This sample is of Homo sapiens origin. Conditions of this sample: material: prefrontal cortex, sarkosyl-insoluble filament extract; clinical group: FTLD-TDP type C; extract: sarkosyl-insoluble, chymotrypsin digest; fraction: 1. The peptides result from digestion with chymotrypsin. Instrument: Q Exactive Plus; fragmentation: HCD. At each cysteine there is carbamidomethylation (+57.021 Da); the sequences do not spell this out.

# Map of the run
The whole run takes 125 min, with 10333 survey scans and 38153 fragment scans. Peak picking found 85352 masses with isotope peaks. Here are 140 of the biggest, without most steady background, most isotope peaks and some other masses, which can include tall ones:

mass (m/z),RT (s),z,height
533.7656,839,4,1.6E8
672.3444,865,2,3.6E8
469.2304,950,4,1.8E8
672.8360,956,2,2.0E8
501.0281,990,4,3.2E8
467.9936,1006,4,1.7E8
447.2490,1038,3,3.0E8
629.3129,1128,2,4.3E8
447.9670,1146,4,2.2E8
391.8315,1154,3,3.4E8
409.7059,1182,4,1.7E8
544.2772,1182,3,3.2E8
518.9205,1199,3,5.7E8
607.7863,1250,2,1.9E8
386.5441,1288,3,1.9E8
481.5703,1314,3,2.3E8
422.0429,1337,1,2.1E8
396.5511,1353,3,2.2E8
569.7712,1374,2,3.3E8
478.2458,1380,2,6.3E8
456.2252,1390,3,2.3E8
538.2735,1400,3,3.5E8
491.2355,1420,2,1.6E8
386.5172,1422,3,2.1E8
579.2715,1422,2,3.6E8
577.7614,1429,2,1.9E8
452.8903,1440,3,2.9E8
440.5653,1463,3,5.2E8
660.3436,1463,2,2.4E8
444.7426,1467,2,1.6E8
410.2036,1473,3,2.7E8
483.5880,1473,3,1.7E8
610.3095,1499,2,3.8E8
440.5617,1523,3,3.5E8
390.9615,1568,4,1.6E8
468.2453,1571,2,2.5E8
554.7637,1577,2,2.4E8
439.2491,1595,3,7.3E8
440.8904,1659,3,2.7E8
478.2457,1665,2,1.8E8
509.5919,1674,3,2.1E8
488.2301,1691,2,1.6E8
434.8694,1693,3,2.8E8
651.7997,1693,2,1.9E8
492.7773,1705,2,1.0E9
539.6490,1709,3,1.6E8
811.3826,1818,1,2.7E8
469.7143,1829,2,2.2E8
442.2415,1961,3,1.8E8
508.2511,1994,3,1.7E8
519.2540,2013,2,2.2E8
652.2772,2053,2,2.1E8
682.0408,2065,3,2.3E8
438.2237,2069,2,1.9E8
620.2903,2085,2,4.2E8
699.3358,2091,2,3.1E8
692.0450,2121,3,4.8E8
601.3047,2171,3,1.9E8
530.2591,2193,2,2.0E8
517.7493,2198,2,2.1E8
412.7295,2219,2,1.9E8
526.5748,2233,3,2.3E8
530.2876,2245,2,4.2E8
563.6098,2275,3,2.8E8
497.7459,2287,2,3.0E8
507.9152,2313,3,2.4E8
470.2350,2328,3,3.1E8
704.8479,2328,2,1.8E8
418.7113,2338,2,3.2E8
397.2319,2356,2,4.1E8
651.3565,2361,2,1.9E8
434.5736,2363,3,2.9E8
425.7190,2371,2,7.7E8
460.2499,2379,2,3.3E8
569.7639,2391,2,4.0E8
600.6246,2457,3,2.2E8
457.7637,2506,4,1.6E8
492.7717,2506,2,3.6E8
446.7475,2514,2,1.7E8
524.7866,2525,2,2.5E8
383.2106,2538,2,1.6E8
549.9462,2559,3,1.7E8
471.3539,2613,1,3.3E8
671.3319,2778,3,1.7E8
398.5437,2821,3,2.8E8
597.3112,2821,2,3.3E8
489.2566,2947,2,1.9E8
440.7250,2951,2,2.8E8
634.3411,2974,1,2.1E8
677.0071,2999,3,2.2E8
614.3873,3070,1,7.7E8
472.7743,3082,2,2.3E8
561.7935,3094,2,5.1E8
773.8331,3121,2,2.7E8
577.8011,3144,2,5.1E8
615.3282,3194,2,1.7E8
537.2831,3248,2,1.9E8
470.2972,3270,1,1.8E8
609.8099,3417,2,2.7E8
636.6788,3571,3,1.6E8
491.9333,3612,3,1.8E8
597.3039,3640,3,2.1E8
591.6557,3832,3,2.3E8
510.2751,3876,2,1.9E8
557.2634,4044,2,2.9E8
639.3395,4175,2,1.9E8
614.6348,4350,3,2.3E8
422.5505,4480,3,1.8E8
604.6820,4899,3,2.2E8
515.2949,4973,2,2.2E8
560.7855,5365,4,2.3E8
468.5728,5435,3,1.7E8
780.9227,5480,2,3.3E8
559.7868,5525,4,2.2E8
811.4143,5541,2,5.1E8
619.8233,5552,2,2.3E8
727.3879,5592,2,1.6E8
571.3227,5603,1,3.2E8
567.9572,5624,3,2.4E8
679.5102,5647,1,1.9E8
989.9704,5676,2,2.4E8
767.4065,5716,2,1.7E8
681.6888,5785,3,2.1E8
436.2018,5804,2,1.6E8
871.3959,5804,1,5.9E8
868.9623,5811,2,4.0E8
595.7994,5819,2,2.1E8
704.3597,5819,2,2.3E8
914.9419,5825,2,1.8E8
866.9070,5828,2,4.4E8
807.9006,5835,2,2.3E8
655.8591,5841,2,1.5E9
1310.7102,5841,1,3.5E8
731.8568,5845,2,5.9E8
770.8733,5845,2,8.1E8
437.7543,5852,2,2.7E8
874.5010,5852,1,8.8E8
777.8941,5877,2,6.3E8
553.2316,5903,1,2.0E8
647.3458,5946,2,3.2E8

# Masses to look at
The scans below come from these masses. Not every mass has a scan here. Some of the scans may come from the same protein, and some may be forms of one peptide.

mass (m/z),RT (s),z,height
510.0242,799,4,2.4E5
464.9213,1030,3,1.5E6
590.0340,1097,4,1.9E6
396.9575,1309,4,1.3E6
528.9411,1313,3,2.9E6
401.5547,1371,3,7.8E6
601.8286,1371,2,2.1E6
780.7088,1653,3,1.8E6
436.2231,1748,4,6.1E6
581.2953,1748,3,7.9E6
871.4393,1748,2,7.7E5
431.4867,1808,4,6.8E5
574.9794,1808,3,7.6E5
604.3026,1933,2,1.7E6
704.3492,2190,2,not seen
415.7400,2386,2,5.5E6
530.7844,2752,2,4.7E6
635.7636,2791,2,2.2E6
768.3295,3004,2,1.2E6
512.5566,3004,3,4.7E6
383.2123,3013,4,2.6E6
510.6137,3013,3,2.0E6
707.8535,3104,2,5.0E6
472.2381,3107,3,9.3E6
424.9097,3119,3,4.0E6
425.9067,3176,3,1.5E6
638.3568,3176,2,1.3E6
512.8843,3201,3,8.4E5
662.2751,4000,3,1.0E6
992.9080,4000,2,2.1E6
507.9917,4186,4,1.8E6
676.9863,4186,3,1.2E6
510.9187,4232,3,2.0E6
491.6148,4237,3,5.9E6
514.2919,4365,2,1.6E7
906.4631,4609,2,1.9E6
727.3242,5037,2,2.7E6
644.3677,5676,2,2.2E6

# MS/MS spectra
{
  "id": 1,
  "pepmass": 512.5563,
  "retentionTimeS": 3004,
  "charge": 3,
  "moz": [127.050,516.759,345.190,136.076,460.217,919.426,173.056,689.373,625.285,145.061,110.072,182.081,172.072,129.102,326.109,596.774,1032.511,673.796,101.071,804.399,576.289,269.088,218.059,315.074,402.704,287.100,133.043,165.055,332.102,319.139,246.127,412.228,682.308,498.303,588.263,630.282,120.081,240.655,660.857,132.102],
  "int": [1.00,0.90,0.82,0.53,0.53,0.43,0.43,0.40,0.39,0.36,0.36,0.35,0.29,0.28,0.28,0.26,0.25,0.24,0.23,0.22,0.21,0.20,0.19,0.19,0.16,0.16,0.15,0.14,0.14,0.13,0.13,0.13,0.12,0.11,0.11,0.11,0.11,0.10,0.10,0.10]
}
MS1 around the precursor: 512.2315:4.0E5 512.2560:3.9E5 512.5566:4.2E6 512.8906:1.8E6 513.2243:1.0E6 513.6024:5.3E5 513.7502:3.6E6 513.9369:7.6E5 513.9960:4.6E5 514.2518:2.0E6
Interpreted peaks: y_1 +Y (182.081) | y_2 +H (319.139) | y_4 +RT (576.289) | y_5 +I (689.373) | y_5(2+) (345.190) | y_6 +D (804.399) | y_6(2+) (402.704) | y_7 +D (919.426) | y_7(2+) (460.217) | y_8 +L (1032.511) | y_8(2+) (516.759) | y_9(2+) +C (596.774) | y_10(2+) +G (625.285) | y_11(2+) +N (682.308) | b_2 +GD (173.056) | b_3 +N (287.100) | y_9-NH3(2+) (588.263) | y_11-NH3(2+) (673.796) | b_3-H2O (269.088) | b_4-H2O (326.109) | a_2 (145.061) | int NG (172.072) | int GC (218.059) | int NGC (332.102) | H immonium (110.072) | C(cam) immonium (133.043) | Y immonium (136.076)
Peptide call: GDNGCLDDIRTHY
Probability correct: 99%
Other candidates: -
Protein: Hexokinase-1 (HK1, P19367)

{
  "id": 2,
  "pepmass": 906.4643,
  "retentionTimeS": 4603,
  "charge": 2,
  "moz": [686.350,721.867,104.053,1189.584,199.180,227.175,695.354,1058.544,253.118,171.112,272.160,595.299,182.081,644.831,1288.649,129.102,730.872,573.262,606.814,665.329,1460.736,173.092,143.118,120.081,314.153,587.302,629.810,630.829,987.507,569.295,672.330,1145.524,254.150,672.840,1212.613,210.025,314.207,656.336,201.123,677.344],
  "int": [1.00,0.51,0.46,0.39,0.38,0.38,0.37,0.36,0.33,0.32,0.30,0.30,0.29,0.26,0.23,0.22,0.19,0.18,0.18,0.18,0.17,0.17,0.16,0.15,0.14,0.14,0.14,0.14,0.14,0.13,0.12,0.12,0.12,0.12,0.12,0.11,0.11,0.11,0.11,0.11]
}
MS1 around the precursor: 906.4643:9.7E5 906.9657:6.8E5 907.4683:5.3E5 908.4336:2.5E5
Interpreted peaks: y_1 +Y (182.081) | y_2 +A (253.118) | b_2 +LL (227.175) | b_3 +S (314.207) | b_6 +ESG (587.302) | b_11 (987.507) | b_12 +A (1058.544) | b_13 +M (1189.584) | b_13(2+) (595.299) | b_14 +V (1288.649) | b_14(2+) (644.831) | b_15(2+) +T (695.354) | b_16 +A (1460.736) | b_16(2+) (730.872) | b_6-H2O (569.295) | b_15-H2O(2+) (686.350) | b_16-H2O(2+) (721.867) | a_2 (199.180) | int AV-CO (143.118) | int AV (171.112) | int TA (173.092) | int LS (201.123) | int VTA-H2O (254.150) | int VTA (272.160) | M immonium (104.053)
Peptide call: LLSESGSGKGAAMVTAVAY
Probability correct: 99%
Other candidates: -
Protein: Hexokinase-1 (HK1, P19367)

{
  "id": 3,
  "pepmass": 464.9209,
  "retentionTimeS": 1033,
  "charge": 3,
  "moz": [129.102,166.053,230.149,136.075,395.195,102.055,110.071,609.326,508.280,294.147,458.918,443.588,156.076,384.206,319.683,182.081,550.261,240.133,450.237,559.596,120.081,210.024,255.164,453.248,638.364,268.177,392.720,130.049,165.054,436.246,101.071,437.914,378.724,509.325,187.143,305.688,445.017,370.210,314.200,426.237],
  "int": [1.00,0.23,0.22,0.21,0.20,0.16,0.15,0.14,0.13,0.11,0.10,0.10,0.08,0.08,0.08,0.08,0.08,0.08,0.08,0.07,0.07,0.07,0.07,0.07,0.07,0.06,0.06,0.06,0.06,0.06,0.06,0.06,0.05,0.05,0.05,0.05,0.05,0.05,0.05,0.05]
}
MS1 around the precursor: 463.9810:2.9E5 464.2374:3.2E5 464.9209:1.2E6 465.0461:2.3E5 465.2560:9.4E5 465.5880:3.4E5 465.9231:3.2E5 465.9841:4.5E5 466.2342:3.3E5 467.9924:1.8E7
Interpreted peaks: y_1 +M(+15.99) (166.053) | y_2 +K (294.147) | y_3 +T (395.195) | y_4 +L (508.280) | y_5 +T (609.326) | b_6(2+) (392.720) | y_2-CH4SO (230.149) | b_2-NH3 (268.177) | b_4-NH3(2+) (255.164) | b_5-NH3 (638.364) | b_5-NH3(2+) (319.683) | b_6-NH3(2+) (384.206) | p-CH4SO(3+) (443.588) | p-H2O(3+) (458.918) | Q immonium (101.071) | E immonium (102.055)
Peptide call: KRLQEETLTKM(+15.99)
Probability correct: 99%
Other candidates: -
Protein: KH domain-containing, RNA-binding, signal transduction-associated protein 3 (KHDRBS3, O75525)

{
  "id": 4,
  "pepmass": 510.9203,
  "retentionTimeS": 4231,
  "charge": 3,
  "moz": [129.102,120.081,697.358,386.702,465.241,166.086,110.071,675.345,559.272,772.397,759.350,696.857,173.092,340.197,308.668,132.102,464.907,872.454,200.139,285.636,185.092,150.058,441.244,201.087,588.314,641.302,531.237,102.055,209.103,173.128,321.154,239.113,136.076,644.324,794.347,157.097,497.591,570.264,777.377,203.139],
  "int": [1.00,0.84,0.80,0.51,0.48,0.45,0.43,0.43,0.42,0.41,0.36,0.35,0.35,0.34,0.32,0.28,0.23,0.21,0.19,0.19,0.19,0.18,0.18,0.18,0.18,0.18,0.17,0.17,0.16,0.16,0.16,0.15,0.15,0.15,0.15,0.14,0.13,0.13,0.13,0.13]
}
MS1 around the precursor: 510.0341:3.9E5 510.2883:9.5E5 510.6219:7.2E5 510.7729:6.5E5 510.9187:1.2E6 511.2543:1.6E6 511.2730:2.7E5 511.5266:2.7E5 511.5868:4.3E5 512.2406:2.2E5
Interpreted peaks: y_1 +L (132.102) | y_2 +A (203.139) | y_3 +H (340.197) | y_4 +T (441.244) | y_5 +F (588.314) | y_6 +S (675.345) | y_7 +P (772.397) | y_7(2+) (386.702) | b_2 +AE (201.087) | b_5 +KDS (531.237) | b_6 +L (644.324) | b_7 +D (759.350) | a_2 (173.092) | int PS-CO (157.097) | int PS (185.092) | int HA (209.103) | int TH (239.113) | int PSFTH (570.264) | int PSFTHA (641.302) | E immonium (102.055) | H immonium (110.071) | F immonium (120.081)
Peptide call: AEKDSLDPSFTHAL
Probability correct: 99%
Other candidates: -
Protein: KH domain-containing, RNA-binding, signal transduction-associated protein 3 (KHDRBS3, O75525)

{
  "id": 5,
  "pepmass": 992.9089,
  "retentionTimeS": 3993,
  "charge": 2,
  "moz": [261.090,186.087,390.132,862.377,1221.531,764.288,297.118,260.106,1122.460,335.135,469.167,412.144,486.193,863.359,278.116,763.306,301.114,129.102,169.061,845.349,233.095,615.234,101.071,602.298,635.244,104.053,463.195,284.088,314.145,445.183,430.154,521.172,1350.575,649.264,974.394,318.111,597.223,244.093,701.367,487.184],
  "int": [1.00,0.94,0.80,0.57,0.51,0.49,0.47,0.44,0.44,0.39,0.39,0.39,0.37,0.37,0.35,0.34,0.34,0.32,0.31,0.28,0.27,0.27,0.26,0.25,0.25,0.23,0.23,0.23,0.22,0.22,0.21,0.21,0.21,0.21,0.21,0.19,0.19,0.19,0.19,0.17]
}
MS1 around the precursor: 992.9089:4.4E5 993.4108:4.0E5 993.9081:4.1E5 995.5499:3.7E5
Interpreted peaks: y_2 +QM (278.116) | y_3 +G (335.135) | y_4 +Q (463.195) | y_6 +GD (635.244) | y_7 +E (764.288) | y_8 +V (863.359) | b_2 +ME (261.090) | b_3 +E (390.132) | b_4 +M (521.172) | b_5 +K (649.264) | b_6 +N (763.306) | b_7 +V (862.377) | b_9 +EM (1122.460) | b_10 +V (1221.531) | b_11 +E (1350.575) | y_2-H2O (260.106) | y_3-NH3 (318.111) | y_4-H2O (445.183) | b_7-NH3 (845.349) | b_8-NH3 (974.394) | a_2 (233.095) | int QG (186.087) | int DQ (244.093) | int GDQ (301.114) | int QGQ (314.145) | int EGDQ (430.154) | Q immonium (101.071) | M immonium (104.053)
Peptide call: MEEMKNVEMVEGDQGQM
Probability correct: 99%
Other candidates: -
Protein: Hexokinase-1 (HK1, P19367)

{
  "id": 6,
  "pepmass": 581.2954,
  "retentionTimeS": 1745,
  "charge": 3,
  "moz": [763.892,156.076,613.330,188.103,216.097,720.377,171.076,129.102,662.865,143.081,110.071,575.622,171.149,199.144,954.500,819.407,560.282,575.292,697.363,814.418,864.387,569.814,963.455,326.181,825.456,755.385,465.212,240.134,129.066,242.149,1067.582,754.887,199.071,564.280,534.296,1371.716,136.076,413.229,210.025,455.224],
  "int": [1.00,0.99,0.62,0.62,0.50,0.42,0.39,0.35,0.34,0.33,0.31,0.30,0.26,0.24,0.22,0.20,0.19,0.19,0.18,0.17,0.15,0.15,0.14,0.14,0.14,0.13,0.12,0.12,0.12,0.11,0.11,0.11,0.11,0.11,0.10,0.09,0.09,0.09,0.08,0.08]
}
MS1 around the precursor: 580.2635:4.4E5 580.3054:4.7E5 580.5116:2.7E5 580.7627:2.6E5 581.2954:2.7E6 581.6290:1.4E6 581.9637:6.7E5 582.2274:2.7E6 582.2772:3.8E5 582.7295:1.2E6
Interpreted peaks: y_1 +H (156.076) | y_3 +GL (326.181) | y_4 +E (455.224) | y_6 +NK (697.363) | y_7 +K (825.456) | y_7(2+) (413.229) | y_8 +E (954.500) | y_9 +I (1067.582) | y_9(2+) (534.296) | y_10(2+) +A (569.814) | y_11(2+) +S (613.330) | y_12(2+) +V (662.865) | y_13(2+) +D (720.377) | y_14(2+) +S (763.892) | y_15(2+) +T (814.418) | b_2 +NT (216.097) | y_14-H2O(2+) (754.887) | y_14-NH3(2+) (755.385) | b_2-NH3 (199.071) | a_2 (188.103) | p-H2O(3+) (575.292) | p-NH3(3+) (575.622) | H immonium (110.071)
Peptide call: NTSDVSAIEKNKEGLH
Probability correct: 99%
Other candidates: -
Protein: Hexokinase-1 (HK1, P19367)

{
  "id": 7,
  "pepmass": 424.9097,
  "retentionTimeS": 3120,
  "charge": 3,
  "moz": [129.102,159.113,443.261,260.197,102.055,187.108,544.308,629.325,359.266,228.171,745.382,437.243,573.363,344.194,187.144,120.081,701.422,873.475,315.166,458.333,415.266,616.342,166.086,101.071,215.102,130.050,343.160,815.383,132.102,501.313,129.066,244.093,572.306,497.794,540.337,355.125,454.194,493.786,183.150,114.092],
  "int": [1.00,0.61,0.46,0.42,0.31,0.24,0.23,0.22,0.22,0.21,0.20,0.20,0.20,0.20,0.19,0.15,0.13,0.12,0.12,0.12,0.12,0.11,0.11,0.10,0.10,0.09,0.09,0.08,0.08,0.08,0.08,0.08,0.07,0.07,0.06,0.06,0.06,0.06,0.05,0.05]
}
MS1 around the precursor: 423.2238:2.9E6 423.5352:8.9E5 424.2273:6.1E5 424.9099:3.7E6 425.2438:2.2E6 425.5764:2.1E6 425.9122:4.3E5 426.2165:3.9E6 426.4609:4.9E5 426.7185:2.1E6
Interpreted peaks: y_1 +L (132.102) | y_2 +K (260.197) | y_3 +V (359.266) | y_4 +V (458.333) | y_5 +D (573.363) | y_7 +GA (701.422) | y_10(2+) +GVE (493.786) | b_4 (344.194) | b_5 +V (443.261) | b_6 +E (572.306) | b_7 +G (629.325) | b_7(2+) (315.166) | b_9 +AD (815.383) | y_1-H2O (114.092) | a_5 (415.266) | a_6 (544.308) | int GAD (244.093) | int GVEG (343.160) | E immonium (102.055)
Peptide call: KASGVEGADVVKL
Probability correct: 99%
Other candidates: -
Protein: Hexokinase-1 (HK1, P19367)
Probably mixed in: SVTLKEDGVRGL, charge 3, m/z 425.24; its peaks: b_2 (187.108) | y_5 (501.313) | y_6 (616.342) | y_7 (745.382) | y_8 (873.475)

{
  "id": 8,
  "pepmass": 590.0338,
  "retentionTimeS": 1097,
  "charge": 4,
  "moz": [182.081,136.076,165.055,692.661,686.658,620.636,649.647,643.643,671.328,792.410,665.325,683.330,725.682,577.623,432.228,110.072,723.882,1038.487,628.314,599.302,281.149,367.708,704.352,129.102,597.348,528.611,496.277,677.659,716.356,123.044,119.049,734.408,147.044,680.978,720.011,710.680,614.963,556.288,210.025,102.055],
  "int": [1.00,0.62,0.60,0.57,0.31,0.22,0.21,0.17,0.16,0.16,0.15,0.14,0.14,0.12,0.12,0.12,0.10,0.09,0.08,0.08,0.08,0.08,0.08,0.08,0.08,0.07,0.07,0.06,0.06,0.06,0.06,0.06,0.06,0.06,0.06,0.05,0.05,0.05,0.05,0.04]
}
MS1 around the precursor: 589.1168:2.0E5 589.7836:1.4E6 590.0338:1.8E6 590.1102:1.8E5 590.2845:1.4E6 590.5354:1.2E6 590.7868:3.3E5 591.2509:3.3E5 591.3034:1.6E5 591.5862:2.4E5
Interpreted peaks: y_1 +Y (182.081) | y_2 +V (281.149) | b_5 (597.348) | b_6 +H (734.408) | b_6(2+) (367.708) | b_7(2+) +E (432.228) | b_8(2+) +K (496.277) | b_12(2+) (723.882) | b_13(2+) +H (792.410) | b_13(3+) (528.611) | b_14(3+) +M(+15.99) (577.623) | b_15(3+) +E (620.636) | b_16(3+) +S (649.647) | b_17(2+) +E (1038.487) | b_17(3+) (692.661) | b_18(3+) +V (725.682) | E immonium (102.055) | H immonium (110.072) | Y immonium (136.076)
Peptide call: RVQVNHEKNQNVHM(+15.99)ESEVY via the M+1 peak
Probability correct: 99%
Other candidates: -
Protein: Hexokinase-1 (HK1, P19367)

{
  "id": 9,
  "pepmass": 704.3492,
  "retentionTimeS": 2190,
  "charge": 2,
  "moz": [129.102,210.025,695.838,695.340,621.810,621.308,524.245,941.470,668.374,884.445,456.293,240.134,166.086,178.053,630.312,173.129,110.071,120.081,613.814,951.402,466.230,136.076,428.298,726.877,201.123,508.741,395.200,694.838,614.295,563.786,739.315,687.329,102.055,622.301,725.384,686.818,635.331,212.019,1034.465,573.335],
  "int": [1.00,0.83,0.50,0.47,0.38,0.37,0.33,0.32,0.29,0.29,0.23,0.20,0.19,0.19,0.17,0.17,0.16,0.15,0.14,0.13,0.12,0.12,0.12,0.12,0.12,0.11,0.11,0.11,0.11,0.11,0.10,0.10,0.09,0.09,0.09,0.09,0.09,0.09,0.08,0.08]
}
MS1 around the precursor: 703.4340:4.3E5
Interpreted peaks: y_1 +F (166.086) | y_4 +KGD (466.230) | y_7 +GSE (739.315) | y_9 +PD (951.402) | b_4 (456.293) | b_6 +PD (668.374) | b_7 +G (725.384) | b_9 +SE (941.470) | b_11(2+) +KG (563.786) | b_12(2+) +D (621.308) | a_4 (428.298) | p-H2O(2+) (694.838) | p-NH3(2+) (695.340) | E immonium (102.055) | F immonium (120.081) | b_12(2+)+i (621.810) | p-NH3(2+)+i (695.838)
Peptide call: VRSIPDGSEKGDF via the M+1 peak
Probability correct: 99%
Other candidates: -
Protein: Hexokinase-1 (HK1, P19367)

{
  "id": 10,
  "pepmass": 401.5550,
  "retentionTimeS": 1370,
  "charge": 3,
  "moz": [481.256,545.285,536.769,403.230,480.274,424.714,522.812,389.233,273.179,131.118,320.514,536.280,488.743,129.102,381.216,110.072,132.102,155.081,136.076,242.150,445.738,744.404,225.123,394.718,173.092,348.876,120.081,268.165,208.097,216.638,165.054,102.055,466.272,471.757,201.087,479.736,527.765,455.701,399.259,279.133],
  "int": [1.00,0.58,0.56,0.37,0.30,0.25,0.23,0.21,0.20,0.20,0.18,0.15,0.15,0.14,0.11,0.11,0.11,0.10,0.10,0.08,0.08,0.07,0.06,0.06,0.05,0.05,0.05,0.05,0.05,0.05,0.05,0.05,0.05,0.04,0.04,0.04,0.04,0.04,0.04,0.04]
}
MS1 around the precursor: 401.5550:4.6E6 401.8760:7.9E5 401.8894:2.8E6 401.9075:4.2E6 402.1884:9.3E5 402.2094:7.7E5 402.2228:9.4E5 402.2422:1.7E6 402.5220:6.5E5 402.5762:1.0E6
Interpreted peaks: y_1 +L (132.102) | y_4(2+) +RRT (273.179) | y_6(2+) +TD (381.216) | y_7(2+) +E (445.738) | y_8(2+) +A (481.256) | y_9(2+) +Q (545.285) | b_2 +LQ (242.150) | b_9(2+) (536.280) | y_6-NH3 (744.404) | y_9-NH3(2+) (536.769) | b_2-NH3 (225.123) | b_9-NH3(2+) (527.765) | int AE-CO (173.092) | int AE (201.087) | E immonium (102.055)
Peptide call: LQAETDRRTL
Probability correct: 98%
Other candidates: -
Protein: NADH dehydrogenase [ubiquinone] 1 alpha subcomplex subunit 13 (NDUFA13, Q9P0J0)

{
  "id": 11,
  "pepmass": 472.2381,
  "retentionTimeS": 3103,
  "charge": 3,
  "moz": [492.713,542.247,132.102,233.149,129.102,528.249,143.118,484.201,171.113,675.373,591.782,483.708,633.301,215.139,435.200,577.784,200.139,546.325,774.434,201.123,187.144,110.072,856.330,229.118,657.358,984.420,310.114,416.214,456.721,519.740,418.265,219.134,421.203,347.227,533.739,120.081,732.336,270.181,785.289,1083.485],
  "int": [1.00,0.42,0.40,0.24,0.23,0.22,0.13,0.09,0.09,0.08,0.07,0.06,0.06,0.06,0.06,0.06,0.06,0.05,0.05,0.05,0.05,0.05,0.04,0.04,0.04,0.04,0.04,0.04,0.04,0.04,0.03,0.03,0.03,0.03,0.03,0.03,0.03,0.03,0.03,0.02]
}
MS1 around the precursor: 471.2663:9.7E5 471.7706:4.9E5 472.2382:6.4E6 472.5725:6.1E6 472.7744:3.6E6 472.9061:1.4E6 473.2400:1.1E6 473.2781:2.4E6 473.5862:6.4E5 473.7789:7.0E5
Interpreted peaks: y_1 +L (132.102) | y_2 +T (233.149) | b_2 +KA (200.139) | b_4 +TD (416.214) | b_7 +CVG (732.336) | b_8(2+) +H (435.200) | b_9 +D (984.420) | b_9(2+) (492.713) | b_10 +V (1083.485) | b_10(2+) (542.247) | b_11(2+) +V (591.782) | y_2-H2O (215.139) | b_9-H2O(2+) (483.708) | b_9-NH3(2+) (484.201) | b_10-NH3(2+) (533.739) | b_12-H2O(2+) (633.301) | int VT (201.123) | int GHD (310.114) | H immonium (110.072)
Peptide call: KATDCVGHDVVTL
Probability correct: 99%
Other candidates: -
Protein: Hexokinase-1 (HK1, P19367)

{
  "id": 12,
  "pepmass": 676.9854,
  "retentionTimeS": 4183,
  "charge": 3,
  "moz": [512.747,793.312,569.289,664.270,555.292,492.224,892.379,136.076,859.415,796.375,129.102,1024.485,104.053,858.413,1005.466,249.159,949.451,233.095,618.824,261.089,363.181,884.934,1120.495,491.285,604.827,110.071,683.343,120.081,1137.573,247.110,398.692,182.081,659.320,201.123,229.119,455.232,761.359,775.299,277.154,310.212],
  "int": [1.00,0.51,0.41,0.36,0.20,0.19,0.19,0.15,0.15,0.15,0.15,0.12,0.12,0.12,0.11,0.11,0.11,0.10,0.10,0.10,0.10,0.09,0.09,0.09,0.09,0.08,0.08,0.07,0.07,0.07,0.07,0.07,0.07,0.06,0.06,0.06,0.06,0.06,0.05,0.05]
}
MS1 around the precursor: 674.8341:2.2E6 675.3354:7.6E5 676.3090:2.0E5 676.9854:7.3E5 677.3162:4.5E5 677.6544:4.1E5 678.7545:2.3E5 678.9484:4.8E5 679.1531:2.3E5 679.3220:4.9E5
Interpreted peaks: y_3 +GRM (363.181) | y_4 +E (492.224) | y_6 +GD (664.270) | y_7 +E (793.312) | y_8 +V (892.379) | y_9 +L (1005.466) | y_10 +D (1120.495) | y_15(2+) (884.934) | y_16(2+) +E (949.451) | b_2 +ME (261.089) | b_5 +ELR (659.320) | b_6 +H (796.375) | b_6(2+) (398.692) | b_7(2+) +I (455.232) | b_8 +D (1024.485) | b_8(2+) (512.747) | b_9 +L (1137.573) | b_9(2+) (569.289) | b_10(2+) +V (618.824) | b_11(2+) +E (683.343) | y_7-H2O (775.299) | a_2 (233.095) | int ID-CO (201.123) | int ID (229.119) | M immonium (104.053) | H immonium (110.071)
Peptide call: MEELRHIDLVEGDEGRM
Probability correct: 99%
Other candidates: -
Protein: Hexokinase-1 (HK1, P19367)

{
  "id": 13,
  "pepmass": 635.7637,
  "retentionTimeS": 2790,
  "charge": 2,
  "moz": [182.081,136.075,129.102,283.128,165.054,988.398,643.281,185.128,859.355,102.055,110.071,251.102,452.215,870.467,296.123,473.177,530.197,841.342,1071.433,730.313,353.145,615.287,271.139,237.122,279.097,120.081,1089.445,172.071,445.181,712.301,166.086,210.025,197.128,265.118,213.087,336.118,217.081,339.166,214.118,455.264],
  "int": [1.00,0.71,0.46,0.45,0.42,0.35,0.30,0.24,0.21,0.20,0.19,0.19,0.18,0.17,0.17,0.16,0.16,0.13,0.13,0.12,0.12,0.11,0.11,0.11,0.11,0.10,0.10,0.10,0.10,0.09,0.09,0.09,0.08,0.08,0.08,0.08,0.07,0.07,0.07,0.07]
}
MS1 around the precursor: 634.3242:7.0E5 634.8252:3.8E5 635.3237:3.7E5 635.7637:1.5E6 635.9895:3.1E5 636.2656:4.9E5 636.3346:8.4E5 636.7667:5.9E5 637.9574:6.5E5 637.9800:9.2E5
Interpreted peaks: y_1 +Y (182.081) | y_2 +T (283.128) | b_2 +DY (279.097) | b_3 +G (336.118) | b_4 +H (473.177) | b_5 +G (530.197) | b_6 +L (643.281) | b_7 +S (730.313) | b_8 +E (859.355) | b_9 +E (988.398) | b_10 +T (1089.445) | y_2-H2O (265.118) | b_7-H2O (712.301) | b_8-H2O (841.342) | b_10-H2O (1071.433) | a_2 (251.102) | a_4 (445.181) | a_6 (615.287) | int SE (217.081) | E immonium (102.055) | H immonium (110.071) | Y immonium (136.075)
Peptide call: DYGHGLSEETY
Probability correct: 99%
Other candidates: -
Protein: KH domain-containing, RNA-binding, signal transduction-associated protein 3 (KHDRBS3, O75525)

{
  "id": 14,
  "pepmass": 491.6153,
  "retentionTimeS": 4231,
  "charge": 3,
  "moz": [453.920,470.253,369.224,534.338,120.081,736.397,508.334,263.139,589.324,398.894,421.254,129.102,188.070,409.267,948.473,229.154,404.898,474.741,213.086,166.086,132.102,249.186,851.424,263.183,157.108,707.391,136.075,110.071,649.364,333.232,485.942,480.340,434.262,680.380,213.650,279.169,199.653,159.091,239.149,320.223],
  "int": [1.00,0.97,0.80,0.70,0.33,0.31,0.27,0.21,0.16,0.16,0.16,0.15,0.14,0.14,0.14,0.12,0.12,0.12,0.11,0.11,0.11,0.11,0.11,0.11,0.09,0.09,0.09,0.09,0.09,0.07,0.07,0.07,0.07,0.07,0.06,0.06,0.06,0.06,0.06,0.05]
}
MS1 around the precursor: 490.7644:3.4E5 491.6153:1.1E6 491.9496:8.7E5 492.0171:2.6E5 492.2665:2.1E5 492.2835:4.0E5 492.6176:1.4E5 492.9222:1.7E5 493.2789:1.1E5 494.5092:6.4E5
Interpreted peaks: y_1 +L (132.102) | y_2 +F (279.169) | y_4 +VR (534.338) | y_5 +D (649.364) | y_6 +S (736.397) | y_7 +D (851.424) | y_8 +P (948.473) | y_8(2+) (474.741) | b_2(2+) +RR (157.108) | b_3(2+) +L (213.650) | b_4(2+) +V (263.183) | b_6(2+) +PD (369.224) | b_8(2+) +SD (470.253) | b_3-NH3 (409.267) | b_4-NH3 (508.334) | b_10-NH3(2+) (589.324) | p-NH3(3+) (485.942) | int PD (213.086) | F immonium (120.081)
Peptide call: RRLVPDSDVRFL
Probability correct: 99%
Other candidates: -
Protein: Hexokinase-1 (HK1, P19367)

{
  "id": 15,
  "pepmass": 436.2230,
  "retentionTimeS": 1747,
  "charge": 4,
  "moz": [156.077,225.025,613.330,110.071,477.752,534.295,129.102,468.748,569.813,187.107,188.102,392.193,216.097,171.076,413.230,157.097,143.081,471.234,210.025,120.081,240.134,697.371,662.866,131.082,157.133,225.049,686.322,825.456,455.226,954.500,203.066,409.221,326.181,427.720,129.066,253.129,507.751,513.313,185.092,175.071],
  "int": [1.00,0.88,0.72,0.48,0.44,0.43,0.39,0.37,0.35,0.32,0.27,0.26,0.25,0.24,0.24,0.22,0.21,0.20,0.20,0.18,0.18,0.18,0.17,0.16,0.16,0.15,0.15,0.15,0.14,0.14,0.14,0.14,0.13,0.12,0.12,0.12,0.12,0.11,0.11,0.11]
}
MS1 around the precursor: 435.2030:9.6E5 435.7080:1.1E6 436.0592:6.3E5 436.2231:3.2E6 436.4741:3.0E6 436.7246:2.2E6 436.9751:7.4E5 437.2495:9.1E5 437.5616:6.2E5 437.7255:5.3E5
The same neutral mass as scan 6, at another charge and at about the same time. Recurring here: scan 6's y_4, y_7, y_7(2+), y_8, y_9(2+), y_10(2+), y_11(2+) and y_12(2+).
Interpreted peaks: y_1 +H (156.077) | y_3 +GL (326.181) | y_4 +E (455.226) | y_7 +KNK (825.456) | y_7(2+) (413.230) | y_8 +E (954.500) | y_8(2+) (477.752) | y_9(2+) +I (534.295) | y_10(2+) +A (569.813) | y_11(2+) +S (613.330) | y_11(3+) (409.221) | y_12(2+) +V (662.866) | b_2 +NT (216.097) | y_8-H2O(2+) (468.748) | a_2 (188.102) | int SD-CO (175.071) | int VS (187.107) | int SD (203.066) | H immonium (110.071)
Peptide call: NTSDVSAIEKNKEGLH
Probability correct: 99%
Other candidates: -
Protein: Hexokinase-1 (HK1, P19367)

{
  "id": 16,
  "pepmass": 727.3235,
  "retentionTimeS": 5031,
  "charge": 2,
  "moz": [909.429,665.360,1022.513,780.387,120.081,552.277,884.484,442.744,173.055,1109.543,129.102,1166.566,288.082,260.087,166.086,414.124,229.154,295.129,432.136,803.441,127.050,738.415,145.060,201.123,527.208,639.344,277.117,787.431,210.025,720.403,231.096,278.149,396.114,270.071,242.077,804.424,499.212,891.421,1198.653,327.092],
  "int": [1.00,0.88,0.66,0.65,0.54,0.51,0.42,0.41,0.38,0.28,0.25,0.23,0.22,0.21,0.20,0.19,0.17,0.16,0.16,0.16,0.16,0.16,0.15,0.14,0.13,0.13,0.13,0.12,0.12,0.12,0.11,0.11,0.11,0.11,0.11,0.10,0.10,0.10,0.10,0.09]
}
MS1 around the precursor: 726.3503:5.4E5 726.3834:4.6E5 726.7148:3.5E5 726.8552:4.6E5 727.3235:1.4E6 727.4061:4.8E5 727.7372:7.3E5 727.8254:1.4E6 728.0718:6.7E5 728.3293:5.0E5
Interpreted peaks: y_1 +F (166.086) | y_2 +E (295.129) | y_4 +RT (552.277) | y_5 +I (665.360) | y_6 +D (780.387) | y_7 +E (909.429) | y_8 +L (1022.513) | y_9 +S (1109.543) | y_10 +G (1166.566) | b_2 +GD (173.055) | b_3 +D (288.082) | b_5 +GS (432.136) | y_2-H2O (277.117) | y_7-H2O (891.421) | b_3-H2O (270.071) | b_4-H2O (327.092) | b_5-H2O (414.124) | b_6-H2O (527.208) | a_2 (145.060) | a_3 (260.087) | int SL (201.123) | int TE (231.096) | F immonium (120.081)
Peptide call: GDDGSLEDIRTEF
Probability correct: 99%
Other candidates: -
Protein: Hexokinase-1 (HK1, P19367)

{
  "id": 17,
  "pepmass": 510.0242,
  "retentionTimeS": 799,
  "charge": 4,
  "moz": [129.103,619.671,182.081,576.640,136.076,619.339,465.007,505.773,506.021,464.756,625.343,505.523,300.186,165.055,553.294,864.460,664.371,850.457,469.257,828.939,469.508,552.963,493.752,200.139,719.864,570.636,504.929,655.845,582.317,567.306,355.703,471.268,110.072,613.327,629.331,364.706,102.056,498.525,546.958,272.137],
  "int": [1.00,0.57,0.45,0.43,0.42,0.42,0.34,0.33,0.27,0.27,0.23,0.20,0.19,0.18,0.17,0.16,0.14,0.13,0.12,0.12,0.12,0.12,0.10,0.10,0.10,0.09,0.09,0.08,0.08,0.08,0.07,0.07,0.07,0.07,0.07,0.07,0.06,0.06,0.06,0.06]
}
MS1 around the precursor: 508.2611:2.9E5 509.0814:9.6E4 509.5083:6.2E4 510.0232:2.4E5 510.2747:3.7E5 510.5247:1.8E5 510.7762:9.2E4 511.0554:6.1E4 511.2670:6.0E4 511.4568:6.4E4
Interpreted peaks: y_1 +Y (182.081) | y_12(2+) (719.864) | b_2 +RD (272.137) | b_4 +KA (471.268) | b_5(2+) +K (300.186) | b_6(2+) +E (364.706) | b_8(2+) +EE (493.752) | b_14(2+) (828.939) | b_14(3+) (552.963) | b_15(2+) +A (864.460) | b_15(3+) (576.640) | b_16(3+) +K (619.339) | b_6-H2O(2+) (355.703) | p-H2O(4+) (505.523) | p-NH3(4+) (505.773) | int KA (200.139) | E immonium (102.056) | Y immonium (136.076) | p-NH3(4+)+i (506.021) | b_14(3+)+i (553.294) | b_16(3+)+i (619.671)
Peptide call: RDKAKEEELRKSGEAKY
Probability correct: 99%
Other candidates: -
Protein: KH domain-containing, RNA-binding, signal transduction-associated protein 3 (KHDRBS3, O75525) (or a close relative)

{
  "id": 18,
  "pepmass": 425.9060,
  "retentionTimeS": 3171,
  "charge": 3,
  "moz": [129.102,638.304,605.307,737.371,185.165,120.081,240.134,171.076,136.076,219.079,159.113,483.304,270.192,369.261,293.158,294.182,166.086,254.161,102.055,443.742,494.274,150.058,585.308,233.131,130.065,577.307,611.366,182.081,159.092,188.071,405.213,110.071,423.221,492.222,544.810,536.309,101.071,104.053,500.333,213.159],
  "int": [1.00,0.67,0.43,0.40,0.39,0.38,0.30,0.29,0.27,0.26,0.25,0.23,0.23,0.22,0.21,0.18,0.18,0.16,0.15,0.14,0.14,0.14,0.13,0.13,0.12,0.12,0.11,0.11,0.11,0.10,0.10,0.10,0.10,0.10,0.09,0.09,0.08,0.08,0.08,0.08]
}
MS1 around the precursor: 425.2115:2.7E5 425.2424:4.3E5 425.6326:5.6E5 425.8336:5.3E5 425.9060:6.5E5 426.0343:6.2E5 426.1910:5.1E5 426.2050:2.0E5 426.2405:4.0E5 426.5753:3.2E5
Interpreted peaks: y_1 +F (166.086) | y_2 +K (294.182) | y_3 +E (423.221) | y_4 +I (536.309) | b_2 +RL (270.192) | b_3 +V (369.261) | b_4 +N (483.304) | b_5 +Q (611.366) | y_3-H2O (405.213) | Q immonium (101.071) | E immonium (102.055) | F immonium (120.081)
Peptide call: RLVNQEIEKF
Probability correct: 99%
Other candidates: -
Protein: KH domain-containing, RNA-binding, signal transduction-associated protein 3 (KHDRBS3, O75525)

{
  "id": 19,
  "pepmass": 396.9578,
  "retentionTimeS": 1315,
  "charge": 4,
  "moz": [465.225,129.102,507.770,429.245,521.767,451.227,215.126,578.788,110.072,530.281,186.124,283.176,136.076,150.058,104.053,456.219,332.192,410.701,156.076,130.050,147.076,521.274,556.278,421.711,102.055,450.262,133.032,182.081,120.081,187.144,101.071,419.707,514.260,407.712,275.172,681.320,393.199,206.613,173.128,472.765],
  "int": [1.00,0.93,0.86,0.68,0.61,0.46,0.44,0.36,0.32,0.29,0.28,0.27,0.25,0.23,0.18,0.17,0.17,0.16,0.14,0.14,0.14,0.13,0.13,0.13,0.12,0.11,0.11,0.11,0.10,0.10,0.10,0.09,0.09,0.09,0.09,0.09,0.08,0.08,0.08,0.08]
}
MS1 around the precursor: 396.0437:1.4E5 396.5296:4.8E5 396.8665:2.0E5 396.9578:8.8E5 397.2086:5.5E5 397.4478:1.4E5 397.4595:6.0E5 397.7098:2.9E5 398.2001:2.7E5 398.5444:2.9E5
Interpreted peaks: y_1 +Q (147.076) | y_2 +K (275.172) | y_3 +G (332.192) | y_4 +P (429.245) | y_4(2+) (215.126) | b_4 (514.260) | b_6(2+) +DR (393.199) | b_7(2+) +G (421.711) | b_8(2+) +S (465.225) | b_9(2+) +L (521.767) | b_10(2+) +N (578.788) | y_1-NH3 (130.050) | y_4-NH3(2+) (206.613) | b_8-H2O(2+) (456.219) | int GK (186.124) | int PGK (283.176) | Q immonium (101.071) | E immonium (102.055)
Peptide call: DREIDRGSLNPGKQ
Probability correct: 99%
Other candidates: -
Protein: Hexokinase-1 (HK1, P19367)

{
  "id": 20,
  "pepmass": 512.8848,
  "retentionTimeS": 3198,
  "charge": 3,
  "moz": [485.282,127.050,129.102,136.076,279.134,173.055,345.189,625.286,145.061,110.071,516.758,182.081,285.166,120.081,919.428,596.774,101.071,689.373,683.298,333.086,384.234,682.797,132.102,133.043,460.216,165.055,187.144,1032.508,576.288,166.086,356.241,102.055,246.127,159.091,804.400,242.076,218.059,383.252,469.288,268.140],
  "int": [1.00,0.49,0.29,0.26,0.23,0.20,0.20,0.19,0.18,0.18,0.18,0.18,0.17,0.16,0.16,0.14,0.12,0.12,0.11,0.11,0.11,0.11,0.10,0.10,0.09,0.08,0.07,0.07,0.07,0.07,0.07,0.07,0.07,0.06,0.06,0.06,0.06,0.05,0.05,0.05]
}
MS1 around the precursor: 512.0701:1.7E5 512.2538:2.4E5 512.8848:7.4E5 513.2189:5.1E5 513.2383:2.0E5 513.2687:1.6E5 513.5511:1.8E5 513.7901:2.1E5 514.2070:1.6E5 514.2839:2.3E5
Compared with scan 1, the neutral mass is about 0.99 Da heavier. Recurring here: scan 1's y_5(2+), y_6, y_7, y_7(2+), y_8, y_8(2+), y_9(2+) and y_10(2+). Shifted by that mass, divided by the ion's charge: that scan's y_11(2+) to 682.797.
Interpreted peaks: y_1 +Y (182.081) | y_4 +RTH (576.288) | y_5 +I (689.373) | y_5(2+) (345.189) | y_6 +D (804.400) | y_7 +D (919.428) | y_7(2+) (460.216) | y_8 +L (1032.508) | y_8(2+) (516.758) | y_9(2+) +C (596.774) | y_10(2+) +G (625.286) | y_11(2+) +N(+0.98) (682.797) | b_2 +GD (173.055) | a_2 (145.061) | int N(+0.98)GC (333.086) | H immonium (110.071) | C(cam) immonium (133.043) | Y immonium (136.076) | y_11(2+)+i (683.298)
Peptide call: GDN(+0.98)GCLDDIRTHY
Probability correct: 90%
Other candidates: -
Protein: Hexokinase-1 (HK1, P19367)

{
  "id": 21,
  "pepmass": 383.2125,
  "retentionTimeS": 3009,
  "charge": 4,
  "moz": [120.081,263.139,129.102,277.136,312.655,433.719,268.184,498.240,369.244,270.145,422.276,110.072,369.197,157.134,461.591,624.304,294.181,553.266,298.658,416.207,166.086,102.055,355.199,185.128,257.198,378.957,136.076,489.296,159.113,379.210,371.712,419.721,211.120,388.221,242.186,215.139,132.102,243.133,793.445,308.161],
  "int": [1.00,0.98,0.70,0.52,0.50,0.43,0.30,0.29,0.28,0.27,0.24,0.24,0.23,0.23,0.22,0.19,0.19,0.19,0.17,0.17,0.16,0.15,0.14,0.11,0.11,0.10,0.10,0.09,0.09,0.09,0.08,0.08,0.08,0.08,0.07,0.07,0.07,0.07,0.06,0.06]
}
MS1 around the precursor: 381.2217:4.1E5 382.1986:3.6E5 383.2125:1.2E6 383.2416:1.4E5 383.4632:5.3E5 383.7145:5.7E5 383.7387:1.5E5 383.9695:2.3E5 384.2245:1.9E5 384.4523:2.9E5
Interpreted peaks: y_1 +F (166.086) | y_2 +K (294.181) | y_3 +K (422.276) | y_4(2+) +I (268.184) | y_6 +EE (793.445) | b_4 (416.207) | b_5 +H (553.266) | b_5(2+) (277.136) | b_6 +A (624.304) | b_6(2+) (312.655) | b_7(2+) +L (369.197) | b_8(2+) +E (433.719) | b_9(2+) +E (498.240) | y_6-H2O(2+) (388.221) | b_2-NH3 (211.120) | p-NH3(4+) (378.957) | int AL-CO (157.134) | int AL (185.128) | int LE-CO (215.139) | int IK (242.186) | int LE (243.133) | int KK (257.198) | int GHAL (379.210) | E immonium (102.055) | H immonium (110.072) | F immonium (120.081)
Peptide call: ARMGHALEEIKKF
Probability correct: 99%
Other candidates: -
Protein: KH domain-containing, RNA-binding, signal transduction-associated protein 3 (KHDRBS3, O75525)

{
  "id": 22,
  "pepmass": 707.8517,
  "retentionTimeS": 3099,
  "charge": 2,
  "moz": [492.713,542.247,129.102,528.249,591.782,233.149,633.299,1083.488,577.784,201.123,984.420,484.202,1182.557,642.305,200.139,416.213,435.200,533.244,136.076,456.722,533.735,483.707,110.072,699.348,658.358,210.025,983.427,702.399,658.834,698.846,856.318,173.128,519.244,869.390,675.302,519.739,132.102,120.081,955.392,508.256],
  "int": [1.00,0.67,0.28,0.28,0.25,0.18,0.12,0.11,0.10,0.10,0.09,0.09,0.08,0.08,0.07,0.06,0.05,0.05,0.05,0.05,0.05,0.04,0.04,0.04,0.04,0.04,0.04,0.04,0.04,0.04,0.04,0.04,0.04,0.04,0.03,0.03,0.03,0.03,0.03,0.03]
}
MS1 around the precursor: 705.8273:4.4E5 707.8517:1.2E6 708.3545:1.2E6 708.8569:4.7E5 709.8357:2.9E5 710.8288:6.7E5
The same neutral mass as scan 11, in a different charge state and at about the same time. Shared peaks include that scan's b_8(2+), b_9, b_9(2+), b_10, b_10(2+), b_11(2+), y_1 and y_2.
Interpreted peaks: y_1 +L (132.102) | y_2 +T (233.149) | b_2 +KA (200.139) | b_4 +TD (416.213) | b_8 (869.390) | b_8(2+) (435.200) | b_9 +D (984.420) | b_9(2+) (492.713) | b_10 +V (1083.488) | b_10(2+) (542.247) | b_11 +V (1182.557) | b_11(2+) (591.782) | b_12(2+) +T (642.305) | b_9-H2O(2+) (483.707) | b_9-NH3(2+) (484.202) | b_10-H2O(2+) (533.244) | b_10-NH3(2+) (533.735) | b_12-H2O(2+) (633.299) | p-H2O(2+) (698.846) | int VT-CO (173.128) | int VT (201.123) | H immonium (110.072) | p-H2O(2+)+i (699.348)
Peptide call: KATDCVGHDVVTL
Probability correct: 99%
Other candidates: -
Protein: Hexokinase-1 (HK1, P19367)

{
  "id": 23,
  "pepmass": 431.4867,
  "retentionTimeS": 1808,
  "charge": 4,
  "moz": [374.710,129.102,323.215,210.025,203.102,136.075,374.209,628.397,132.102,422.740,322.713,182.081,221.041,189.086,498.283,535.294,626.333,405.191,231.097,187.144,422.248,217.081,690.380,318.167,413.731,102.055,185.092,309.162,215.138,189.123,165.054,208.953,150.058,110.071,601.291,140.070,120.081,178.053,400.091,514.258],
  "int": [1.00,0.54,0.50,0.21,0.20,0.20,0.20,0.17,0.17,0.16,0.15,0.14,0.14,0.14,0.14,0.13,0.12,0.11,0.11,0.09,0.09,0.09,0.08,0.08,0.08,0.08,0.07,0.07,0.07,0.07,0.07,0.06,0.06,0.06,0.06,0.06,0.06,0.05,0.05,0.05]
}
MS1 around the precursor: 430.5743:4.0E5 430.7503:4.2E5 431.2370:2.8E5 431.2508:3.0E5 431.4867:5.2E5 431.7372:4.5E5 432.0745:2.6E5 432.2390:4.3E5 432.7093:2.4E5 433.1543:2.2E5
Interpreted peaks: y_1 +Y (182.081) | y_10(2+) (626.333) | y_11(2+) +K (690.380) | y_12(3+) +L (498.283) | b_2 +TE (231.097) | a_2 (203.102) | E immonium (102.055) | Y immonium (136.075)
Peptide call: TELKDDQVKKIDKY
Probability correct: 90%
Other candidates: -
Protein: Hexokinase-1 (HK1, P19367)

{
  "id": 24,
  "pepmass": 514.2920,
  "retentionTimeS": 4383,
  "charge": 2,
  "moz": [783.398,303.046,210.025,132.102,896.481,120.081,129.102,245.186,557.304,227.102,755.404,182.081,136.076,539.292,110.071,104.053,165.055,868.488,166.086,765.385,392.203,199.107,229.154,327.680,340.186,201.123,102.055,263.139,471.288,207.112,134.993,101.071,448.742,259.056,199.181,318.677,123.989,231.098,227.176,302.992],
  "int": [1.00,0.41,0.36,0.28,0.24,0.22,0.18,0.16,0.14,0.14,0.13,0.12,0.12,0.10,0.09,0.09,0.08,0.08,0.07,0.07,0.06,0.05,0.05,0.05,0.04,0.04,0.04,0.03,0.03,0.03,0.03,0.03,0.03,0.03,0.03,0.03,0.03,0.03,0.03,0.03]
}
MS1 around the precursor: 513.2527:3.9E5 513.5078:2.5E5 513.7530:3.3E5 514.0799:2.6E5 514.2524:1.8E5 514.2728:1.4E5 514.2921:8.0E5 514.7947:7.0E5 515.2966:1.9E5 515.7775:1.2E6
Interpreted peaks: y_1 +L (132.102) | y_2 +L (245.186) | b_5 (557.304) | b_6(2+) +P (327.680) | b_7 +E (783.398) | b_7(2+) (392.203) | b_8 +L (896.481) | b_8(2+) (448.742) | y_2-H2O (227.176) | b_5-H2O (539.292) | b_6-H2O(2+) (318.677) | b_7-H2O (765.385) | a_1 (102.055) | a_7 (755.404) | a_8 (868.488) | int TP (199.107) | int PE (227.102) | int PEL (340.186)
Peptide call: EGRITPELL
Probability correct: 99%
Other candidates: -
Protein: Hexokinase-1 (HK1, P19367)

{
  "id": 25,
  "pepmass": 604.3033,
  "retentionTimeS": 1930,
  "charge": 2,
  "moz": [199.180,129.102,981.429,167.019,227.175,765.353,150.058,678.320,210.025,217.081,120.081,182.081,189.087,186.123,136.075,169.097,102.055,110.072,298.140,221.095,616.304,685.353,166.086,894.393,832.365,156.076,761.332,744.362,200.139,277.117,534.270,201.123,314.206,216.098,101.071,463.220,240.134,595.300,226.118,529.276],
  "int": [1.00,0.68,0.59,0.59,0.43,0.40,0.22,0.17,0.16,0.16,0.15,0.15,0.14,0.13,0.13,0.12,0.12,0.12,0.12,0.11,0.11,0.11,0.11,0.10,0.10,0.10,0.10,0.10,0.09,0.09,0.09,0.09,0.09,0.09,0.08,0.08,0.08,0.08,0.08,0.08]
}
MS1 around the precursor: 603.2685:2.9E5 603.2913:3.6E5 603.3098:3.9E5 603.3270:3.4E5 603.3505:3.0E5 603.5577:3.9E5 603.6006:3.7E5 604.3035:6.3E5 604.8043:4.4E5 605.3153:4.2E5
Interpreted peaks: y_1 +M (150.058) | y_2 +A (221.095) | y_6 (534.270) | y_8 +GS (678.320) | y_9 +S (765.353) | y_10 +E (894.393) | y_11 +S (981.429) | b_2 +LL (227.175) | b_3 +S (314.206) | a_2 (199.180) | p-H2O(2+) (595.300) | int GK (186.123) | int SE-CO (189.087) | int LS (201.123) | int SE (217.081) | E immonium (102.055)
Peptide call: LLSESGSGKGAAM
Probability correct: 99%
Other candidates: -
Protein: Hexokinase-1 (HK1, P19367)

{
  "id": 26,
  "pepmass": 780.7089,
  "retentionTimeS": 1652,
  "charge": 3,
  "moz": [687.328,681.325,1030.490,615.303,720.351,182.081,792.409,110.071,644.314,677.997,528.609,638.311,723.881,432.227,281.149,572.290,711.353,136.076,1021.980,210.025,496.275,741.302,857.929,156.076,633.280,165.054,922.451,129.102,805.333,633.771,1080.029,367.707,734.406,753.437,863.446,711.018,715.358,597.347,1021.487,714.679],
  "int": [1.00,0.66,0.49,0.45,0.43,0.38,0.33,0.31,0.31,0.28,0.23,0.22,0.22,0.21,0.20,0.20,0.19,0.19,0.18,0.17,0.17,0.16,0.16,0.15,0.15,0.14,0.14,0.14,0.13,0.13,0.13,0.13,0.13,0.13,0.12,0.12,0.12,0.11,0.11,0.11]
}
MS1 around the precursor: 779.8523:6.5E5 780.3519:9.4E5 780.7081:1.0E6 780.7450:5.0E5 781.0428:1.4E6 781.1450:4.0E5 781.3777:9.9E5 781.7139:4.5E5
Interpreted peaks: y_1 +Y (182.081) | y_2 +V (281.149) | b_5 (597.347) | b_6 +H (734.406) | b_6(2+) (367.707) | b_7 +E (863.446) | b_7(2+) (432.227) | b_8(2+) +K (496.275) | b_12(2+) (723.881) | b_13(2+) +H (792.409) | b_14(2+) +M (857.929) | b_15(2+) +E (922.451) | b_17(2+) +SE (1030.490) | b_18(2+) +V (1080.029) | b_17-H2O(2+) (1021.487) | b_17-NH3(2+) (1021.980) | H immonium (110.071) | Y immonium (136.076)
Peptide call: RVQVNHEKNQNVHMESEVY
Probability correct: 99%
Other candidates: -
Protein: Hexokinase-1 (HK1, P19367)

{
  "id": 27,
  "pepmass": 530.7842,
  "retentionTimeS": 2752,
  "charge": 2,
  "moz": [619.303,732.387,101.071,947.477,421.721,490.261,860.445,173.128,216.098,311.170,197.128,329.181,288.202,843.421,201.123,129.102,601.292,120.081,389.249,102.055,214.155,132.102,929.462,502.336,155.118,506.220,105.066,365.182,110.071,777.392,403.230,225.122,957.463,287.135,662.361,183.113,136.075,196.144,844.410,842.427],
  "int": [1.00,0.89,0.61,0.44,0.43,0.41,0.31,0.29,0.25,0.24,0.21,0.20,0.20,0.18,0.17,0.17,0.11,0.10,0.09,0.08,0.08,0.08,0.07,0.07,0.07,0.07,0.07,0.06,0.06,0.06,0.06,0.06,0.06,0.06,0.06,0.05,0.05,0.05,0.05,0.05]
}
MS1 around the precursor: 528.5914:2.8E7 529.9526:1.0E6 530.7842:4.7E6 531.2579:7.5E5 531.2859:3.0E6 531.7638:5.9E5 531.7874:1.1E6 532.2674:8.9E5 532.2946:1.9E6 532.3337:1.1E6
Interpreted peaks: y_1 +L (132.102) | y_2 +R (288.202) | y_3 +D (403.230) | y_4 +S (490.261) | y_5 +E (619.303) | y_6 +I (732.387) | y_7 +Q (860.445) | y_8 +S (947.477) | b_2 +LS (201.123) | b_3 +Q (329.181) | b_8 (929.462) | y_5-H2O (601.292) | y_7-H2O (842.427) | y_7-NH3 (843.421) | y_7-H2O(2+) (421.721) | b_2-H2O (183.113) | b_3-H2O (311.170) | a_2 (173.128) | int SQ (216.098) | Q immonium (101.071) | E immonium (102.055)
Peptide call: LSQIESDRL
Probability correct: 99%
Other candidates: -
Protein: Hexokinase-1 (HK1, P19367) (or a close relative)

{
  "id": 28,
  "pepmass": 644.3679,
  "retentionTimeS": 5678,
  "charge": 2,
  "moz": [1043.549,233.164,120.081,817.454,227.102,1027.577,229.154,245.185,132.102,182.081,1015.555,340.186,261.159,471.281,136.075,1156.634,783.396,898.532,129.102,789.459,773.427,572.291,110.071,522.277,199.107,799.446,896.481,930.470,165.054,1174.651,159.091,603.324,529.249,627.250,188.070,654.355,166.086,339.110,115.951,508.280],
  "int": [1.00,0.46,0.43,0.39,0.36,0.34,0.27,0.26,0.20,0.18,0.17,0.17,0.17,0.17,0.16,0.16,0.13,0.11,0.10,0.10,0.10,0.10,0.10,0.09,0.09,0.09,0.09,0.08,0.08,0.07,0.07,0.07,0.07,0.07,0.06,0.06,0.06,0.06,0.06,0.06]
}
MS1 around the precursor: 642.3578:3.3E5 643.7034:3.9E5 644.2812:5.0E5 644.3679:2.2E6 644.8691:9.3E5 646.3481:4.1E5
Compared with scan 24, the neutral mass is about 260.15 Da heavier. The peaks in common include that scan's y_1 and y_2. Moved by the same mass, divided by the ion's charge: that scan's b_5 to 817.454 (b_7 here), b_7 to 1043.549 (b_9 here), b_7(2+) to 522.277 (b_9(2+) here), b_8 to 1156.634 (b_10 here).
Interpreted peaks: y_1 +L (132.102) | y_2 +L (245.185) | y_4 +PE (471.281) | y_8 (898.532) | y_9 +E (1027.577) | y_10 +F (1174.651) | b_2 +LF (261.159) | b_5 +EGR (603.324) | b_7 +IT (817.454) | b_9 +PE (1043.549) | b_9(2+) (522.277) | b_10 +L (1156.634) | b_7-H2O (799.446) | a_2 (233.164) | a_7 (789.459) | a_9 (1015.555) | int TP (199.107) | int PE (227.102) | int PEL (340.186) | F immonium (120.081)
Peptide call: LFEGRITPELL
Probability correct: 99%
Other candidates: -
Protein: Hexokinase-1 (HK1, P19367)

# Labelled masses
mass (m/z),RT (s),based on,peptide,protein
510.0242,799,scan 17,RDKAKEEELRKSGEAKY,KHDRBS3 (or a close relative)
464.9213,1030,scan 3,KRLQEETLTKM(+15.99),KHDRBS3
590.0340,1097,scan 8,RVQVNHEKNQNVHM(+15.99)ESEVY via the M+1 peak,HK1
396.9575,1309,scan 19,DREIDRGSLNPGKQ,HK1
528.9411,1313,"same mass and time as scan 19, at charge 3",DREIDRGSLNPGKQ,HK1
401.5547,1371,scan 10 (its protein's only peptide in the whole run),LQAETDRRTL,NDUFA13 (rests on one peptide)
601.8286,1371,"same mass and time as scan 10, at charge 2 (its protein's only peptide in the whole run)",LQAETDRRTL,NDUFA13 (rests on one peptide)
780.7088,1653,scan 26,RVQVNHEKNQNVHMESEVY,HK1
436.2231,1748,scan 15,NTSDVSAIEKNKEGLH,HK1
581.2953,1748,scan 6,NTSDVSAIEKNKEGLH,HK1
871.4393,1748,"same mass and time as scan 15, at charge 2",NTSDVSAIEKNKEGLH,HK1
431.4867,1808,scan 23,TELKDDQVKKIDKY,HK1
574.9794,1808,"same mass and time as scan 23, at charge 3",TELKDDQVKKIDKY,HK1
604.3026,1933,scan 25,LLSESGSGKGAAM,HK1
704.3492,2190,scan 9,VRSIPDGSEKGDF via the M+1 peak,HK1
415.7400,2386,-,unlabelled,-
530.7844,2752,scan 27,LSQIESDRL,HK1 (or a close relative)
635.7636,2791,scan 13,DYGHGLSEETY,KHDRBS3
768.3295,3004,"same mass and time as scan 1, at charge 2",GDNGCLDDIRTHY,HK1
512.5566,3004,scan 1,GDNGCLDDIRTHY,HK1
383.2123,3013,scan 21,ARMGHALEEIKKF,KHDRBS3
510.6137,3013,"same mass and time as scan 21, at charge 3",ARMGHALEEIKKF,KHDRBS3
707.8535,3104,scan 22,KATDCVGHDVVTL,HK1
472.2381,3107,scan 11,KATDCVGHDVVTL,HK1
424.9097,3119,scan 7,KASGVEGADVVKL,HK1
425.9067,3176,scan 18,RLVNQEIEKF,KHDRBS3
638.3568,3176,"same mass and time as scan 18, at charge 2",RLVNQEIEKF,KHDRBS3
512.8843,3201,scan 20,GDN(+0.98)GCLDDIRTHY,HK1
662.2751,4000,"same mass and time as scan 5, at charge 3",MEEMKNVEMVEGDQGQM,HK1
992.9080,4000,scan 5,MEEMKNVEMVEGDQGQM,HK1
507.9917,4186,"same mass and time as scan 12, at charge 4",MEELRHIDLVEGDEGRM,HK1
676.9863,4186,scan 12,MEELRHIDLVEGDEGRM,HK1
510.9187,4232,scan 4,AEKDSLDPSFTHAL,KHDRBS3
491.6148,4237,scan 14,RRLVPDSDVRFL,HK1
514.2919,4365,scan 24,EGRITPELL,HK1
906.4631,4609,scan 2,LLSESGSGKGAAMVTAVAY,HK1
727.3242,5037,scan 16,GDDGSLEDIRTEF,HK1
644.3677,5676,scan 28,LFEGRITPELL,HK1

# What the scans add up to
- Scans 1, 2, 5, 6, 7, 8, 9, 11, 12, 14, 15, 16, 19, 20, 22, 23, 24, 25, 26, 27 and 28: 17 peptides of Hexokinase-1 (HK1, P19367). These scans cover residues 12-25, 68-80, 94-112, 176-188, 239-255, 265-291, 319-329, 335-350, 432-461, 624-636, 687-703, 713-725 and 787-795 of its 917 residues. 1 of the peptides could also come from a close relative.
- Scans 3, 4, 13, 17, 18 and 21: 6 peptides of KH domain-containing, RNA-binding, signal transduction-associated protein 3 (KHDRBS3, O75525). These scans cover residues 11-34, 85-95, 104-120, 142-154 and 303-313 of its 346 residues. 1 of the peptides could also come from a close relative.